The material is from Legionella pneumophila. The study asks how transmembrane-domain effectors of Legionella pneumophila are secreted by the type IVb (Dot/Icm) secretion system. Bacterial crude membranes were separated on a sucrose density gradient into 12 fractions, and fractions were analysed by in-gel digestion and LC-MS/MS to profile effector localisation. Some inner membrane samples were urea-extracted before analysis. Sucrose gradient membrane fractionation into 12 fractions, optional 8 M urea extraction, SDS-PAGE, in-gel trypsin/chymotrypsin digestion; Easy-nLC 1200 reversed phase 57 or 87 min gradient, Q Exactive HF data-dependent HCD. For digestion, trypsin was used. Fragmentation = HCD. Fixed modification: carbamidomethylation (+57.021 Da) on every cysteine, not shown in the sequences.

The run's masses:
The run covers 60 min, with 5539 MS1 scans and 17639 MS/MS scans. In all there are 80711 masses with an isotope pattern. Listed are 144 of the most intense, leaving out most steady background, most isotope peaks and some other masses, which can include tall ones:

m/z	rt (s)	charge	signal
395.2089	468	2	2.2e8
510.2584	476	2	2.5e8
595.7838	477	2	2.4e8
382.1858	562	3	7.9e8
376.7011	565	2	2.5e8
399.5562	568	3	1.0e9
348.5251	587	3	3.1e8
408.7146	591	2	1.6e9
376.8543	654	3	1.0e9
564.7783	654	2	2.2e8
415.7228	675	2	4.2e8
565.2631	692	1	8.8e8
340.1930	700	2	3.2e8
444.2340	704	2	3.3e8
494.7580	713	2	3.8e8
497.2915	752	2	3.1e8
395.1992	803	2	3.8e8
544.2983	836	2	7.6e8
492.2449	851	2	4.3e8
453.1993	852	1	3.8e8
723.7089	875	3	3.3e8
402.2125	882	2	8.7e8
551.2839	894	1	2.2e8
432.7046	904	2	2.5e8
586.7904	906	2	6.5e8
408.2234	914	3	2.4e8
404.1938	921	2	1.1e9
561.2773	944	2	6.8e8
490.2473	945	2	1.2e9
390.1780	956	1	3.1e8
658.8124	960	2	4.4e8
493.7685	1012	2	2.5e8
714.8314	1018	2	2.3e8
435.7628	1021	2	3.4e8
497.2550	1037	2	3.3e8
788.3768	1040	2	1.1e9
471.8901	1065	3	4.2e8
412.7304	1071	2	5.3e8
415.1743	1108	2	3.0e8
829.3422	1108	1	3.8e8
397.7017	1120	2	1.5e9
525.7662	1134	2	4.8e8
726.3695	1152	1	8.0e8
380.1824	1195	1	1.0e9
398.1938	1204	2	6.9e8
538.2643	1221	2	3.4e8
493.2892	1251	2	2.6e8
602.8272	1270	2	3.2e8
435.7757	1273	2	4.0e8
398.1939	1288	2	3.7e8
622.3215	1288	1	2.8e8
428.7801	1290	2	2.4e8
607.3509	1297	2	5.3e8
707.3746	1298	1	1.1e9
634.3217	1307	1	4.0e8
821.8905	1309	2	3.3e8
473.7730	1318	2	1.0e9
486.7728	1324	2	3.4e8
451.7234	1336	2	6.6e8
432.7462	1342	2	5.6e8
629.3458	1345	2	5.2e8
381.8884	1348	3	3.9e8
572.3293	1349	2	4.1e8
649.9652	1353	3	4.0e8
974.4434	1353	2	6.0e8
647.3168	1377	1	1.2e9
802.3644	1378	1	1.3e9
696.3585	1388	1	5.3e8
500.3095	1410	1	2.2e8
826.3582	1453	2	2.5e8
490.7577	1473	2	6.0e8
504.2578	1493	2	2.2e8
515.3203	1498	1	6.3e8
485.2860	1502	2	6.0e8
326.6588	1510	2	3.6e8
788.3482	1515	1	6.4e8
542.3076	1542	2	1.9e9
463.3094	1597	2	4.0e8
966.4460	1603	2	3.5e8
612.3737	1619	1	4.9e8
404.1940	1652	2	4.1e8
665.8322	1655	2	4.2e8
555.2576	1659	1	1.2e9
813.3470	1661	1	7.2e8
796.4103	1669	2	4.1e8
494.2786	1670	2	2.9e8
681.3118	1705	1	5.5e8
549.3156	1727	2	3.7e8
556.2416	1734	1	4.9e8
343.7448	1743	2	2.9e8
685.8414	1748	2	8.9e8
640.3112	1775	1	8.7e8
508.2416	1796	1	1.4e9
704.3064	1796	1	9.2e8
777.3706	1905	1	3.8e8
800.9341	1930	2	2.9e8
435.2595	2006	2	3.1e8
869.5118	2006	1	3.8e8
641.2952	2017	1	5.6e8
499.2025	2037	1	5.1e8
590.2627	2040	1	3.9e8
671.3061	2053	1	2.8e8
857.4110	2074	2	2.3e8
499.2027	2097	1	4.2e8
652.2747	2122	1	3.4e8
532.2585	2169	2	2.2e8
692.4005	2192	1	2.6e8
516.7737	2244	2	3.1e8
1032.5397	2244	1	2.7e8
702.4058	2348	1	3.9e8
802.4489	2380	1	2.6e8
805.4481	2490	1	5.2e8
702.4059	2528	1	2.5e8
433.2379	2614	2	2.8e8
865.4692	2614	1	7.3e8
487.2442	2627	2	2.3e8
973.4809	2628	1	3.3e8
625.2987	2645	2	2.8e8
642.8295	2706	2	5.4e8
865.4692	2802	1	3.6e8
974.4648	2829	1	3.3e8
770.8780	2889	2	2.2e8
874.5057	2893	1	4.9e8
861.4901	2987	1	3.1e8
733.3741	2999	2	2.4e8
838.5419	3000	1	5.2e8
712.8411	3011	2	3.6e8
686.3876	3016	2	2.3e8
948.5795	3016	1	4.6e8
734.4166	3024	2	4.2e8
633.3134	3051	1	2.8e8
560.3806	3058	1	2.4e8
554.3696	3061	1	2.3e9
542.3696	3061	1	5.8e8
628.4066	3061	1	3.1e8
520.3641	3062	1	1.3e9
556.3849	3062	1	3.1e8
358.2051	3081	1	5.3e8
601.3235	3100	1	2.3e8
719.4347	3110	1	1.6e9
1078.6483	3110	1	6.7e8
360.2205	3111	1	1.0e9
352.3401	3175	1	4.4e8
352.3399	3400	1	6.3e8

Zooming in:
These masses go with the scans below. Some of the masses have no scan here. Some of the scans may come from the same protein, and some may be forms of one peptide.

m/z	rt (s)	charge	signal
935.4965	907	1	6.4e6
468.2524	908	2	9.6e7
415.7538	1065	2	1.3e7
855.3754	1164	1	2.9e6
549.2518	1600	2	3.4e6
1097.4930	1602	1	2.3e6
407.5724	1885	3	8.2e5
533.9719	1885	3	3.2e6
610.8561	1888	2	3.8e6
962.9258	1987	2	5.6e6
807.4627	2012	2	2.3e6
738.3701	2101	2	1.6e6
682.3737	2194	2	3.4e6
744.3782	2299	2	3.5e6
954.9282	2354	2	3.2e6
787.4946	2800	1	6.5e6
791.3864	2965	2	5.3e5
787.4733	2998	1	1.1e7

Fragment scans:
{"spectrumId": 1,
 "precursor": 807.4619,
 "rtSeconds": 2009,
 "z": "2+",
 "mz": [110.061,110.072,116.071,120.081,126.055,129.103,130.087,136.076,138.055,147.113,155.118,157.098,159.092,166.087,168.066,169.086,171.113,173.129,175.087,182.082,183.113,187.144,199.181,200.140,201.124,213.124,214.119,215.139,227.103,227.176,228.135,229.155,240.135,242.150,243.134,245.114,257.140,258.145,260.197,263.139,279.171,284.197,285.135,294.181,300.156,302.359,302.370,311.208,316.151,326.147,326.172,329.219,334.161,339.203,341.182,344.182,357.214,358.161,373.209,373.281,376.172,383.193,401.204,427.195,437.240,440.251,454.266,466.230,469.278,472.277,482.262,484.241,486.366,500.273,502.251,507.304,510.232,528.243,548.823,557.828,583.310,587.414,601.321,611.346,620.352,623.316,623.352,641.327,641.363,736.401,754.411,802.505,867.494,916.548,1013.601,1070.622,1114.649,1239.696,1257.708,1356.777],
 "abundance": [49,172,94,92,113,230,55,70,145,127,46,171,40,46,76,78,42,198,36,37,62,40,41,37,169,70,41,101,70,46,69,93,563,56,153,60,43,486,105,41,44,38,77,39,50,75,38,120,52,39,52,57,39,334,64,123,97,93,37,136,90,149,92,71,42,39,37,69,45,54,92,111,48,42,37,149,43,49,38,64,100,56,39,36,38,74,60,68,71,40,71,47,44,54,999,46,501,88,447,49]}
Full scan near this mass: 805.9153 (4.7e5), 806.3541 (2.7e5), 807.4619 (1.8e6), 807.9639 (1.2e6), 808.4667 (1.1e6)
Marked peaks:
129.103: a2
130.087: y1-17
147.113: y1
157.098: b2
173.129: VT-28 internal
183.113: VT-18 internal
187.144: TI-28 internal
199.181: IL-28 internal
201.124: VT internal
215.139: TI internal
227.103: E(me)T-18 internal
227.176: IL internal
240.135: b3-18
243.134: VE(me) internal
245.114: E(me)T internal
258.145: b3
260.197: y2
326.147: PNN internal
326.172: TVE(me)-18 internal
329.219: a4
339.203: b4-18
344.182: TVE(me) internal
357.214: b4
373.281: y3
427.195: TPNN internal
472.277: a5
482.262: b5-18
486.366: y4
500.273: b5
507.304: y9^2
528.243: PNNTT internal
548.823: y10-18^2
557.828: y10^2
583.310: b6-18
587.414: y5
601.321: b6
620.352: y11-18^2
641.327: PNNTTI internal
802.505: y7
916.548: y8
1013.601: y9
1114.649: y10
1239.696: y11-18
1257.708: y11
1356.777: y12
Rank 1: GVTVE(me)TPNNTTILLK
Probability correct: 0.90
Protein: Large ribosomal subunit protein uL6 (rplF, Q5ZYM8)

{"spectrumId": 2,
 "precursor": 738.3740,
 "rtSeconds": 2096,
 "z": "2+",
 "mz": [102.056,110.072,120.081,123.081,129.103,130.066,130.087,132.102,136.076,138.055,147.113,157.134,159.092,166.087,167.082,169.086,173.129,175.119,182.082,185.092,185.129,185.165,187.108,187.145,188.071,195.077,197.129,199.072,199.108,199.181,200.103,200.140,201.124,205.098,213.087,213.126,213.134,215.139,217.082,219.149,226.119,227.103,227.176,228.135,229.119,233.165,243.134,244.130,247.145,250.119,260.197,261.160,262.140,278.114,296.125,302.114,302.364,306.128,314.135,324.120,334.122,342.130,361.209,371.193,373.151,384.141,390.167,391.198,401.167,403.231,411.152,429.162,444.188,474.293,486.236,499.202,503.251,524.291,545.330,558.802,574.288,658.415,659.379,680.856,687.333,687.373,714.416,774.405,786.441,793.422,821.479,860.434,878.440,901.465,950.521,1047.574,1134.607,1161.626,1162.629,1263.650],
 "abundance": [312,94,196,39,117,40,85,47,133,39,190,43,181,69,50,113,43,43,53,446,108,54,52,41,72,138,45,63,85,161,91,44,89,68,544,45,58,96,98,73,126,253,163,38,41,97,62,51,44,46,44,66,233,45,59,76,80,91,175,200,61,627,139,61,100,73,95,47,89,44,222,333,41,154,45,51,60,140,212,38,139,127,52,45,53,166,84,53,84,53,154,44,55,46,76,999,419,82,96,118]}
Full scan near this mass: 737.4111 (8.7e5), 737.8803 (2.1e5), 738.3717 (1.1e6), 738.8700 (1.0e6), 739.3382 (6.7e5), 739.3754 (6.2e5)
Marked peaks:
102.056: E immonium
129.103: y1-18
130.087: y1-17
136.076: Y immonium
147.113: y1
157.134: LA-28 internal
185.092: a2
185.129: LA internal
195.077: b2-18
199.072: ES-18 internal
199.108: PE-28 internal
213.087: b2
217.082: ES internal
227.103: PE internal
244.130: y2-18
262.140: y2
314.135: a3
324.120: b3-18
342.130: b3
361.209: y3
390.167: PEY internal
401.167: a4
411.152: b4-18
429.162: b4
474.293: y4
503.251: PEYL internal
524.291: y9^2
545.330: y5
558.802: y10-18^2
574.288: PEYLA internal
658.415: y6
680.856: y12^2
687.373: PEYLAL internal
821.479: y7
950.521: y8
1047.574: y9
1134.607: y10
1263.650: y11
Rank 1: DPESPEYLALVDK
Probability correct: 0.90
Protein: ABC transporter ATP-binding protein (cmpD, A0A131N1D7)

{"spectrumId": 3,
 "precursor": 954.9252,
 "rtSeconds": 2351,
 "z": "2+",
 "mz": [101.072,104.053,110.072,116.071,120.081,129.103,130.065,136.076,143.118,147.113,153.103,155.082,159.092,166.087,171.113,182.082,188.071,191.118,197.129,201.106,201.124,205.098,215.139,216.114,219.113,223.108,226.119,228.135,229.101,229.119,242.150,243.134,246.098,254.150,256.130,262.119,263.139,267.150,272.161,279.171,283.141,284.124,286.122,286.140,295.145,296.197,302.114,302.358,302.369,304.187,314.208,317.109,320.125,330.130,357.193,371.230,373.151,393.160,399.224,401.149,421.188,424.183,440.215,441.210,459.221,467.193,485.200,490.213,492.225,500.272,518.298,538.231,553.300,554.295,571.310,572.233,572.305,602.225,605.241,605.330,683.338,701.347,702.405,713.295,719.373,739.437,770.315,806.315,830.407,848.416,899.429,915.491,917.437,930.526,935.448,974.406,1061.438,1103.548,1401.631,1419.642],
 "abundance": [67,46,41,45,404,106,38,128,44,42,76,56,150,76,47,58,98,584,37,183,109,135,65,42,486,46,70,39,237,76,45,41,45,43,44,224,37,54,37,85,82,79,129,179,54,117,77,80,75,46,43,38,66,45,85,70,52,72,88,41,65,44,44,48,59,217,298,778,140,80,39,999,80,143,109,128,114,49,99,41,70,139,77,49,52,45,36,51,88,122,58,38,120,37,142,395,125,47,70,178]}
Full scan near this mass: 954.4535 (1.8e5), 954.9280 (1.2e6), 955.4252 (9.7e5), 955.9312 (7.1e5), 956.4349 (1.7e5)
Marked peaks:
104.053: M immonium
120.081: F immonium
159.092: W immonium
205.098: y1
256.130: SPA internal
262.119: y2
286.122: PMG internal
317.109: SND internal
371.230: KLE internal
393.160: y3
401.149: DPMG internal
441.210: b4-18
459.221: b4
485.200: PASND internal
490.213: y4
518.298: KLEF internal
554.295: b5-18
572.305: b5
605.241: y5
683.338: b6-18
701.347: b6
806.315: y7
830.407: b7-18
848.416: b7
917.437: b8-18
935.448: b8
974.406: y9
1061.438: y10
1103.548: b10
1401.631: b13-18
1419.642: b13
Rank 1: ESNKLEFSPASNDPMGW
Probability correct: 0.50
Other contenders: ESNKIEFSPASNDPMGW (prob. 0.50)
These differ only by I and L, which have the same mass.
Protein: Large ribosomal subunit protein uL6 (rplF, Q5ZYM8)

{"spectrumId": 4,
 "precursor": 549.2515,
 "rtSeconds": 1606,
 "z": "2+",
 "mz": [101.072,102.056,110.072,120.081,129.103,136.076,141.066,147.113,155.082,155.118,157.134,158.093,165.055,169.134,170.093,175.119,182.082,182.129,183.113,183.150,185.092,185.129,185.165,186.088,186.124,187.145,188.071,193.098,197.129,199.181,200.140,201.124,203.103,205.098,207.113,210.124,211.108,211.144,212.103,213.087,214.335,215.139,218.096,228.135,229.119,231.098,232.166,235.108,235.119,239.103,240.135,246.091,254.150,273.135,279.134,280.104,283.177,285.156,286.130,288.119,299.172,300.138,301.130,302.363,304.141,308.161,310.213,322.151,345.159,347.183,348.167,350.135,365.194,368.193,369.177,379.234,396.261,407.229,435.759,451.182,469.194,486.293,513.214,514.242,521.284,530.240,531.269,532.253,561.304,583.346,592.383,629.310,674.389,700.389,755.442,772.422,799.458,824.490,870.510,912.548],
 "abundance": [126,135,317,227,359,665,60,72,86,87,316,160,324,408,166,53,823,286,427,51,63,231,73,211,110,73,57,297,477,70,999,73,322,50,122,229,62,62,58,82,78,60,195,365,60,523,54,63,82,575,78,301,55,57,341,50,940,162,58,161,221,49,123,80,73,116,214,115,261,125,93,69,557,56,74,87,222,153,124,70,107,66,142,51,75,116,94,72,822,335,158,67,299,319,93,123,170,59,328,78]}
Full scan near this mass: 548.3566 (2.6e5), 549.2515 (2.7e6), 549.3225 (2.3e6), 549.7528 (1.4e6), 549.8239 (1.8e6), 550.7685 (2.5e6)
Marked peaks:
101.072: Q immonium
102.056: E immonium
136.076: Y immonium
182.082: y1
218.096: a2
239.103: y2
246.091: b2
345.159: b3
350.135: y3-18
451.182: y4-18
469.194: y4
513.214: b5-17
530.240: b5
629.310: b6
Rank 1: NMVQGVTEGY
Probability correct: 0.99
Protein: Large ribosomal subunit protein uL6 (rplF, Q5ZYM8)

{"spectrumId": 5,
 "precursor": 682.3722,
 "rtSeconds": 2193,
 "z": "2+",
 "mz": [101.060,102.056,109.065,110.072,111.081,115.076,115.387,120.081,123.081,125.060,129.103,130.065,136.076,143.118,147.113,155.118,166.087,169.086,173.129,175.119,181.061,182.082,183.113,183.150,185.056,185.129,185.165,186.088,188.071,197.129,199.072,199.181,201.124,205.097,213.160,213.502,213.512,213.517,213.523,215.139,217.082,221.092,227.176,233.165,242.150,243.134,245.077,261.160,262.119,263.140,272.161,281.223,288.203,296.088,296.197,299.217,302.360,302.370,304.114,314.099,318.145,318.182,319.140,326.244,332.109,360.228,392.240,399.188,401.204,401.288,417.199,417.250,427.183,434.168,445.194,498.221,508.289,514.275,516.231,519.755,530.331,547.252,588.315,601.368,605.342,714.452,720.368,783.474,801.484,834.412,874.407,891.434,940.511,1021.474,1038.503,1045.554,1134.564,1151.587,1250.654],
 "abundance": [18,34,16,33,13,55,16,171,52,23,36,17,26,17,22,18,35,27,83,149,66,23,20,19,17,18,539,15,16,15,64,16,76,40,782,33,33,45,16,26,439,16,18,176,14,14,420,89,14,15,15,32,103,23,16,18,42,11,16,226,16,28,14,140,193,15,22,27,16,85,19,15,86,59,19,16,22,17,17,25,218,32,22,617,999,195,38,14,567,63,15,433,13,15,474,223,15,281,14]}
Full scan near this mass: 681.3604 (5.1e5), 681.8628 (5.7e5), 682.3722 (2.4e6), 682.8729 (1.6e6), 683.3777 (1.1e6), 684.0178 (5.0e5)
Marked peaks:
120.081: F immonium
136.076: Y immonium
175.119: y1
185.165: a2
205.097: FG internal
213.160: b2
221.092: GY internal
233.165: IF-28 internal
261.160: IF internal
288.203: y2
318.145: PGY internal
318.182: IFG internal
319.140: FGN internal
326.244: b3
360.228: VIF internal
417.250: VIFG internal
434.168: FGND internal
508.289: y4
519.755: y9^2
530.331: b5
588.315: y5-17
605.342: y5
720.368: y6
834.412: y7
874.407: y8-17
891.434: y8
1021.474: y9-17
1038.503: y9
1134.564: y10-17
1151.587: y10
1250.654: y11
Rank 1: IVIFGNDPGYIR
Probability correct: 0.99
Protein: ABC transporter ATP-binding protein (cmpD, A0A131N1D7)

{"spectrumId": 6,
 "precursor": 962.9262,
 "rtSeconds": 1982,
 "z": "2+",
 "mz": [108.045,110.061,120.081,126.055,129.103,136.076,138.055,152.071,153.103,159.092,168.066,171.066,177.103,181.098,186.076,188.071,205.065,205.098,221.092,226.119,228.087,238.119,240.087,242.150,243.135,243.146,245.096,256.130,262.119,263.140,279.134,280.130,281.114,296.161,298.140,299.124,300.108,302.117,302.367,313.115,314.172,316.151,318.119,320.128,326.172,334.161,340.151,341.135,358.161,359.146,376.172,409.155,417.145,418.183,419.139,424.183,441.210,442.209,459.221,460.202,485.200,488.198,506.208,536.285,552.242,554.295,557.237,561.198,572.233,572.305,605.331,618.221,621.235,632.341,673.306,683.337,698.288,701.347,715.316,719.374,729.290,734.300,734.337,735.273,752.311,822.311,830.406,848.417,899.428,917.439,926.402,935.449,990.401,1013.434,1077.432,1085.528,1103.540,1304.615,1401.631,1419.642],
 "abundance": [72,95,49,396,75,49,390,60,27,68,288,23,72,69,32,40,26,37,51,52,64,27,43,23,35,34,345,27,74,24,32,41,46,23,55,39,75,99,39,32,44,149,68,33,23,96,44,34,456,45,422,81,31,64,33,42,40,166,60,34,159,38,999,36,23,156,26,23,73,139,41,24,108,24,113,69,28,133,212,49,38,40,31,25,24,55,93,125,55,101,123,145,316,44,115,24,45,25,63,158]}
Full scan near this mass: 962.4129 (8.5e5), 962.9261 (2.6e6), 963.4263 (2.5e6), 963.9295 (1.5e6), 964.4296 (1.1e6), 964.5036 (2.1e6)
Marked peaks:
120.081: F immonium
159.092: W immonium
205.098: y1
238.119: SPA-18 internal
256.130: SPA internal
262.119: y2
302.117: PM(ox)G internal
313.115: b3-18
409.155: y3
417.145: DPM(ox)G internal
441.210: b4-18
442.209: y4-64
459.221: b4
485.200: PASND internal
488.198: y4-18
506.208: y4
554.295: b5-18
557.237: y5-64
572.305: b5
621.235: y5
683.337: b6-18
701.347: b6
735.273: y6
822.311: y7
830.406: b7-18
848.417: b7
917.439: b8-18
926.402: y9-64
935.449: b8
990.401: y9
1013.434: y10-64
1077.432: y10
1085.528: b10-18
1103.540: b10
1304.615: b12
1401.631: b13-18
1419.642: b13
Rank 1: ESNKLEFSPASNDPM(ox)GW
Probability correct: 0.50
Other contenders: ESNKIEFSPASNDPM(ox)GW (prob. 0.50)
These differ only by I and L, which have the same mass.
Protein: Large ribosomal subunit protein uL6 (rplF, Q5ZYM8)

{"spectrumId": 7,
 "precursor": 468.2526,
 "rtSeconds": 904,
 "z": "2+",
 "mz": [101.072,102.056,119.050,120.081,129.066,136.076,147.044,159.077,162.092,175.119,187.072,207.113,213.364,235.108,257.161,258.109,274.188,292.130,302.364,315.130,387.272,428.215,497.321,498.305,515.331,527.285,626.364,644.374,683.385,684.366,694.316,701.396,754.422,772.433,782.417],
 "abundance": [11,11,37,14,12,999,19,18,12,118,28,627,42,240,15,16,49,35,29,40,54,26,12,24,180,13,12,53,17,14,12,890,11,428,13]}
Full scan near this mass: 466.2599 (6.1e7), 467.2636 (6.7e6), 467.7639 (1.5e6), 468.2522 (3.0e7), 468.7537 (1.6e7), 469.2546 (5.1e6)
Marked peaks:
101.072: Q immonium
102.056: E immonium
129.066: AG internal
136.076: Y immonium
159.077: GE-28 internal
175.119: y1
187.072: GE internal
207.113: a2
235.108: b2
257.161: y2-17
258.109: EQ internal
274.188: y2
292.130: b3
315.130: GEQ internal
387.272: y3
428.215: GEQI internal
497.321: y4-18
498.305: y4-17
515.331: y4
626.364: y5-18
644.374: y5
683.385: y6-18
684.366: y6-17
701.396: y6
754.422: y7-18
772.433: y7
Rank 1: YAGEQIVR
Probability correct: 0.99
Protein: Large ribosomal subunit protein uL6 (rplF, Q5ZYM8)

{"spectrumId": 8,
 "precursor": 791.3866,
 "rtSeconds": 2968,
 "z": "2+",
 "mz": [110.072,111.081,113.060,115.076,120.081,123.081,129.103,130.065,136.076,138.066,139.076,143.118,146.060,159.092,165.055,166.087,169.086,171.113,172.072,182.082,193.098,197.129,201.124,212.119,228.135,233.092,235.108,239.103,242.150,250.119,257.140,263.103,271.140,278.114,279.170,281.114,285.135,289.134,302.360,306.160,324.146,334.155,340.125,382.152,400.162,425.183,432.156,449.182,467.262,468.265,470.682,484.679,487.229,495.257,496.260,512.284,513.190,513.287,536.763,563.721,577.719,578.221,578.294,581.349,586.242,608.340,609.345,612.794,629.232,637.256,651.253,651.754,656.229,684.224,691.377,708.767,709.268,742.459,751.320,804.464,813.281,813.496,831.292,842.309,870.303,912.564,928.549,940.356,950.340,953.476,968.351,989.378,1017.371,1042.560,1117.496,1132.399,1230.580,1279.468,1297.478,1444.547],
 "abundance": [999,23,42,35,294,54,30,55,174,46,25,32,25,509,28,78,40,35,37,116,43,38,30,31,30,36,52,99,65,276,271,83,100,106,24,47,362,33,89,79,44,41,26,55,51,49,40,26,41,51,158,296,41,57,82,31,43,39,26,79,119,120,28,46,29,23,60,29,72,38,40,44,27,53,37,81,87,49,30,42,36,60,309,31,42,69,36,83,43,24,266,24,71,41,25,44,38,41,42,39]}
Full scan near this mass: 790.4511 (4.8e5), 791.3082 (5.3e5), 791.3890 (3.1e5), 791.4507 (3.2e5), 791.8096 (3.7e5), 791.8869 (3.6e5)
Marked peaks:
110.072: H immonium
120.081: F immonium
136.076: Y immonium
182.082: y1
239.103: y2
250.119: a2
278.114: b2
425.183: b3
578.294: PITHE internal
637.256: b5
691.377: PITHEL internal
1042.560: y9
1117.496: b9
1230.580: b10
Rank 1: NYFDPITHELLGY
Probability correct: 0.65
Protein: LysM peptidoglycan-binding domain-containing protein (O6C86_02240, A0AAP3MBD5), if the peptide is right

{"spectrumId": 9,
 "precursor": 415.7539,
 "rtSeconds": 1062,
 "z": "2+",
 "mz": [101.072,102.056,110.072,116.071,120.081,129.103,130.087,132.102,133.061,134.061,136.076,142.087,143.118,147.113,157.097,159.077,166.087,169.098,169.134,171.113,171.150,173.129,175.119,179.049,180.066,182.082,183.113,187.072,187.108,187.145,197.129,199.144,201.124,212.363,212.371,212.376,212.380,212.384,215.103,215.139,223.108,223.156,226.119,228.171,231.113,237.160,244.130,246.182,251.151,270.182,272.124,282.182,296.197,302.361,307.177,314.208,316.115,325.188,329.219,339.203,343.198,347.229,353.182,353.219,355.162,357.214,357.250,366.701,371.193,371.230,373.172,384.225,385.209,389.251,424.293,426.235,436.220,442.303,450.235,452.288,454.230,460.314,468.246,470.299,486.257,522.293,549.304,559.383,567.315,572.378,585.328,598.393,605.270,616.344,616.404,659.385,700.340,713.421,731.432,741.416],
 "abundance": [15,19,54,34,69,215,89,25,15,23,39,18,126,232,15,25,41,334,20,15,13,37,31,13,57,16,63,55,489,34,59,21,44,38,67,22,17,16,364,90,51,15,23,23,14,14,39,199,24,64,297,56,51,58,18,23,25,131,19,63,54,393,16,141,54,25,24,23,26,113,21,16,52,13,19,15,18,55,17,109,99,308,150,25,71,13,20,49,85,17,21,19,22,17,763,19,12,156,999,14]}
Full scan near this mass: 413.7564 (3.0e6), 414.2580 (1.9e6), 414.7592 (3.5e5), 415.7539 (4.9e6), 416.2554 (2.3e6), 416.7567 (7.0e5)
Marked peaks:
129.103: y1-18
130.087: y1-17
147.113: y1
157.097: GV internal
173.129: TV-28 internal
183.113: TV-18 internal
187.108: a2
187.145: IT-28 internal
197.129: IT-18 internal
201.124: TV internal
215.103: b2
215.139: IT internal
228.171: y2-18
244.130: a3
246.182: y2
270.182: GVI internal
272.124: b3
296.197: VIT-18 internal
314.208: VIT internal
329.219: y3-18
343.198: a4
347.229: y3
353.182: b4-18
357.214: y7-18^2
371.193: b4
371.230: GVIT internal
385.209: DGVI internal
442.303: y4-18
460.314: y4
559.383: y5
567.315: b6-18
585.328: b6
598.393: y6-18
616.404: y6
713.421: y7-18
731.432: y7
Rank 1: VDGVITVK
Probability correct: 0.99
Protein: Large ribosomal subunit protein uL6 (rplF, Q5ZYM8)

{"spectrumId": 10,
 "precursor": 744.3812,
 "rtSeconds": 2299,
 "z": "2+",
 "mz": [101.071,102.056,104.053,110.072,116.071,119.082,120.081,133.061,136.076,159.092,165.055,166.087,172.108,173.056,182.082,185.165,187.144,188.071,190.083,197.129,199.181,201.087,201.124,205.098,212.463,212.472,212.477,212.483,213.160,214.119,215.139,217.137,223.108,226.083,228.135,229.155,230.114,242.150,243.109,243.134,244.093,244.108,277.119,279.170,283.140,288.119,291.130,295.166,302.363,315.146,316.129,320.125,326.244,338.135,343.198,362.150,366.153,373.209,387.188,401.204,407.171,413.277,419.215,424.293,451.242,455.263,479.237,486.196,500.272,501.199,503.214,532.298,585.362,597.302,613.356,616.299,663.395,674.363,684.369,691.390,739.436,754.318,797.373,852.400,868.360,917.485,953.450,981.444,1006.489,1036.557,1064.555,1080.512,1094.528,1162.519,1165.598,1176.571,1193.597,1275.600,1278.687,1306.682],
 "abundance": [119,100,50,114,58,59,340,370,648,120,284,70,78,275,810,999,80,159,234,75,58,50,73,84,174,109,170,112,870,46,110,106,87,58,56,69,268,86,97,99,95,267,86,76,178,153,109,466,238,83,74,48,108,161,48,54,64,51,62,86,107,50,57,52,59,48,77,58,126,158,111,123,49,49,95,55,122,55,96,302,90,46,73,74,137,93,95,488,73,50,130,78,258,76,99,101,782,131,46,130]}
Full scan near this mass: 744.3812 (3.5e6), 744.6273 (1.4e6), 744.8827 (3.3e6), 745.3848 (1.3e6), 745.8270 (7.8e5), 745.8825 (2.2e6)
Marked peaks:
102.056: E immonium
110.072: H immonium
120.081: F immonium
136.076: Y immonium
182.082: y1
185.165: a2
213.160: b2
215.139: EL-28 internal
228.135: IN internal
243.134: EL internal
277.119: EF internal
295.166: y2
326.244: b3
366.153: NNH internal
455.263: LINN internal
479.237: INNH internal
503.214: PEFE internal
597.302: b10^2
616.299: PEFEL internal
663.395: a6
674.363: b6-17
691.390: b6
797.373: y6
917.485: b8
1036.557: a9
1064.555: b9
1162.519: y9
1165.598: a10
1176.571: b10-17
1193.597: b10
1275.600: y10
1278.687: a11
1306.682: b11
Rank 1: VLINNHPEFELY
Probability correct: 0.99
Protein: LysM peptidoglycan-binding domain-containing protein (O6C86_02240, A0AAP3MBD5)

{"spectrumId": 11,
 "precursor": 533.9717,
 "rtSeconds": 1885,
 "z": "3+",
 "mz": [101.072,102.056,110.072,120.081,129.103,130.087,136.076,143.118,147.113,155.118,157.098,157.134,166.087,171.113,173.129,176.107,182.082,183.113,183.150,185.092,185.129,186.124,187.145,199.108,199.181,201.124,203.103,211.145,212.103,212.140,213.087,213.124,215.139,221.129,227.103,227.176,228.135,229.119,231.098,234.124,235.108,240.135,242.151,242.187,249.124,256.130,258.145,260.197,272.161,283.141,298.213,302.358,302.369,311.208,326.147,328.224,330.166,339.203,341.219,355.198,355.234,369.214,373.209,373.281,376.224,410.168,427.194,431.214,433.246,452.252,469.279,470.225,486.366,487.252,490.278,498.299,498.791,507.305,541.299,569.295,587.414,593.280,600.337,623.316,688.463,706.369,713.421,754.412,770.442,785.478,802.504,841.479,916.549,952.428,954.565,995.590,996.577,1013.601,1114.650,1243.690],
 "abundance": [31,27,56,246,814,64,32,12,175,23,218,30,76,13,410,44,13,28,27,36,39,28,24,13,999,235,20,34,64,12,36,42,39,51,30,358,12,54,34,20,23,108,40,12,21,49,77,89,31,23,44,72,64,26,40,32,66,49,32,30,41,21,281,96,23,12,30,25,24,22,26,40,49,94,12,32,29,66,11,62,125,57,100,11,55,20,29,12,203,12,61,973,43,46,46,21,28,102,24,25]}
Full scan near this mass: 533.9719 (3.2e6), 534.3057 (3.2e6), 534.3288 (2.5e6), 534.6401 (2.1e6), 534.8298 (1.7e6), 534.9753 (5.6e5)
Relative to scan 1, the neutral mass is about 14.02 Da lighter. Shared peaks include that scan's y3, y4, y5, y7, y8, y9, y9^2 and y10. Moved by the same mass: scan 1's y11 to 1243.690.
Marked peaks:
102.056: E immonium
129.103: a2
130.087: y1-17
147.113: y1
157.098: b2
187.145: y3^2
240.135: b3-18
242.187: y2-18
258.145: b3
260.197: y2
326.147: PNN internal
328.224: TIL internal
330.166: TVE internal
339.203: b4-18
373.281: y3
427.194: TPNN internal
431.214: TVET internal
486.366: y4
498.299: y9-18^2
498.791: y9-17^2
507.305: y9^2
569.295: b6-18
587.414: y5
688.463: y6
785.478: y7-17
802.504: y7
916.549: y8
995.590: y9-18
996.577: y9-17
1013.601: y9
1114.650: y10
1243.690: y11
Rank 1: GVTVETPNNTTILLK
Probability correct: 0.99
Protein: Large ribosomal subunit protein uL6 (rplF, Q5ZYM8)

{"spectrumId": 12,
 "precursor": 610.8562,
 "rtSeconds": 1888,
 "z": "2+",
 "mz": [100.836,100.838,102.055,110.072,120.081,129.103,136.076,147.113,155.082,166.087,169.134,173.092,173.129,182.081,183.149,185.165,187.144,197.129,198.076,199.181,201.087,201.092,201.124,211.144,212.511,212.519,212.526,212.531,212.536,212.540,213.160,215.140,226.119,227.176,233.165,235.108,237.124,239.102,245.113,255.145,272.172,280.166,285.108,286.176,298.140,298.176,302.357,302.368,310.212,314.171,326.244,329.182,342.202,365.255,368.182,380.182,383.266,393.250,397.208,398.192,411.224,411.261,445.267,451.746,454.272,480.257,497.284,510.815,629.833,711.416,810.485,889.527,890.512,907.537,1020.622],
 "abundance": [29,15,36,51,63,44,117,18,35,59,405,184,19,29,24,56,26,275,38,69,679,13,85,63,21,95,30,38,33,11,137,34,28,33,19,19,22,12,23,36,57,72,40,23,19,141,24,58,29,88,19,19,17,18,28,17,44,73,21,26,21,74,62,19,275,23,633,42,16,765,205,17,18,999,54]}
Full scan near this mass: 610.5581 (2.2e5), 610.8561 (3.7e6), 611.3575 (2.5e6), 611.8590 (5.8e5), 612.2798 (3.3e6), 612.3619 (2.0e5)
Marked peaks:
102.055: E immonium
169.134: PV-28 internal
173.092: a2
173.129: VT-28 internal
183.149: LP-28 internal
187.144: TL-28 internal
197.129: PV internal
201.087: b2
201.124: VT internal
211.144: LP internal
215.140: TL internal
226.119: PQ internal
255.145: y2-17
272.172: y2
280.166: PVT-18 internal
286.176: a3
298.176: PVT internal
310.212: LPV internal
314.171: b3
411.224: b4
411.261: LPVT internal
445.267: y8-18^2
454.272: y8^2
480.257: y4-17
497.284: y4
510.815: y9^2
711.416: y6
810.485: y7
889.527: y8-18
890.512: y8-17
907.537: y8
1020.622: y9
Rank 1: AELPVTLPQPR
Probability correct: 0.99
Protein: ABC transporter ATP-binding protein (cmpD, A0A131N1D7)

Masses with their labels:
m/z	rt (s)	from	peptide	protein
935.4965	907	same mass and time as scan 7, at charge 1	YAGEQIVR	rplF
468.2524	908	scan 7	YAGEQIVR	rplF
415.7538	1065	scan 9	VDGVITVK	rplF
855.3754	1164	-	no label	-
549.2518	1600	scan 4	NMVQGVTEGY	rplF
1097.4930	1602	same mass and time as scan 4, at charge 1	NMVQGVTEGY	rplF
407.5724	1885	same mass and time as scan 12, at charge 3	AELPVTLPQPR	cmpD
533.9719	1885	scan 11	GVTVETPNNTTILLK	rplF
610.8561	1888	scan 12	AELPVTLPQPR	cmpD
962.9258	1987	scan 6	ESNKLEFSPASNDPM(ox)GW (I or L uncertain)	rplF
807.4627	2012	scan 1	GVTVE(me)TPNNTTILLK	rplF
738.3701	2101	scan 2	DPESPEYLALVDK	cmpD
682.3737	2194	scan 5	IVIFGNDPGYIR	cmpD
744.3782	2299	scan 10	VLINNHPEFELY	LysM peptidoglycan-binding domain-containing protein (A0AAP3MBD5)
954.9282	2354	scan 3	ESNKLEFSPASNDPMGW (I or L uncertain)	rplF
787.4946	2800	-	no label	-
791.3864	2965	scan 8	NYFDPITHELLGY (uncertain)	LysM peptidoglycan-binding domain-containing protein (A0AAP3MBD5), if the peptide is right
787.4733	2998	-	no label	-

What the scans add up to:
- Scans 1, 3, 4, 6, 7, 9 and 11: 5 peptides of Large ribosomal subunit protein uL6 (rplF, Q5ZYM8). These scans cover residues 20-27, 48-64, 76-85, 122-136 and 166-173 of its 179 residues.
- Scans 2, 5 and 12: 3 peptides of ABC transporter ATP-binding protein (cmpD, A0A131N1D7). These scans cover residues 211-246 of its 432 residues.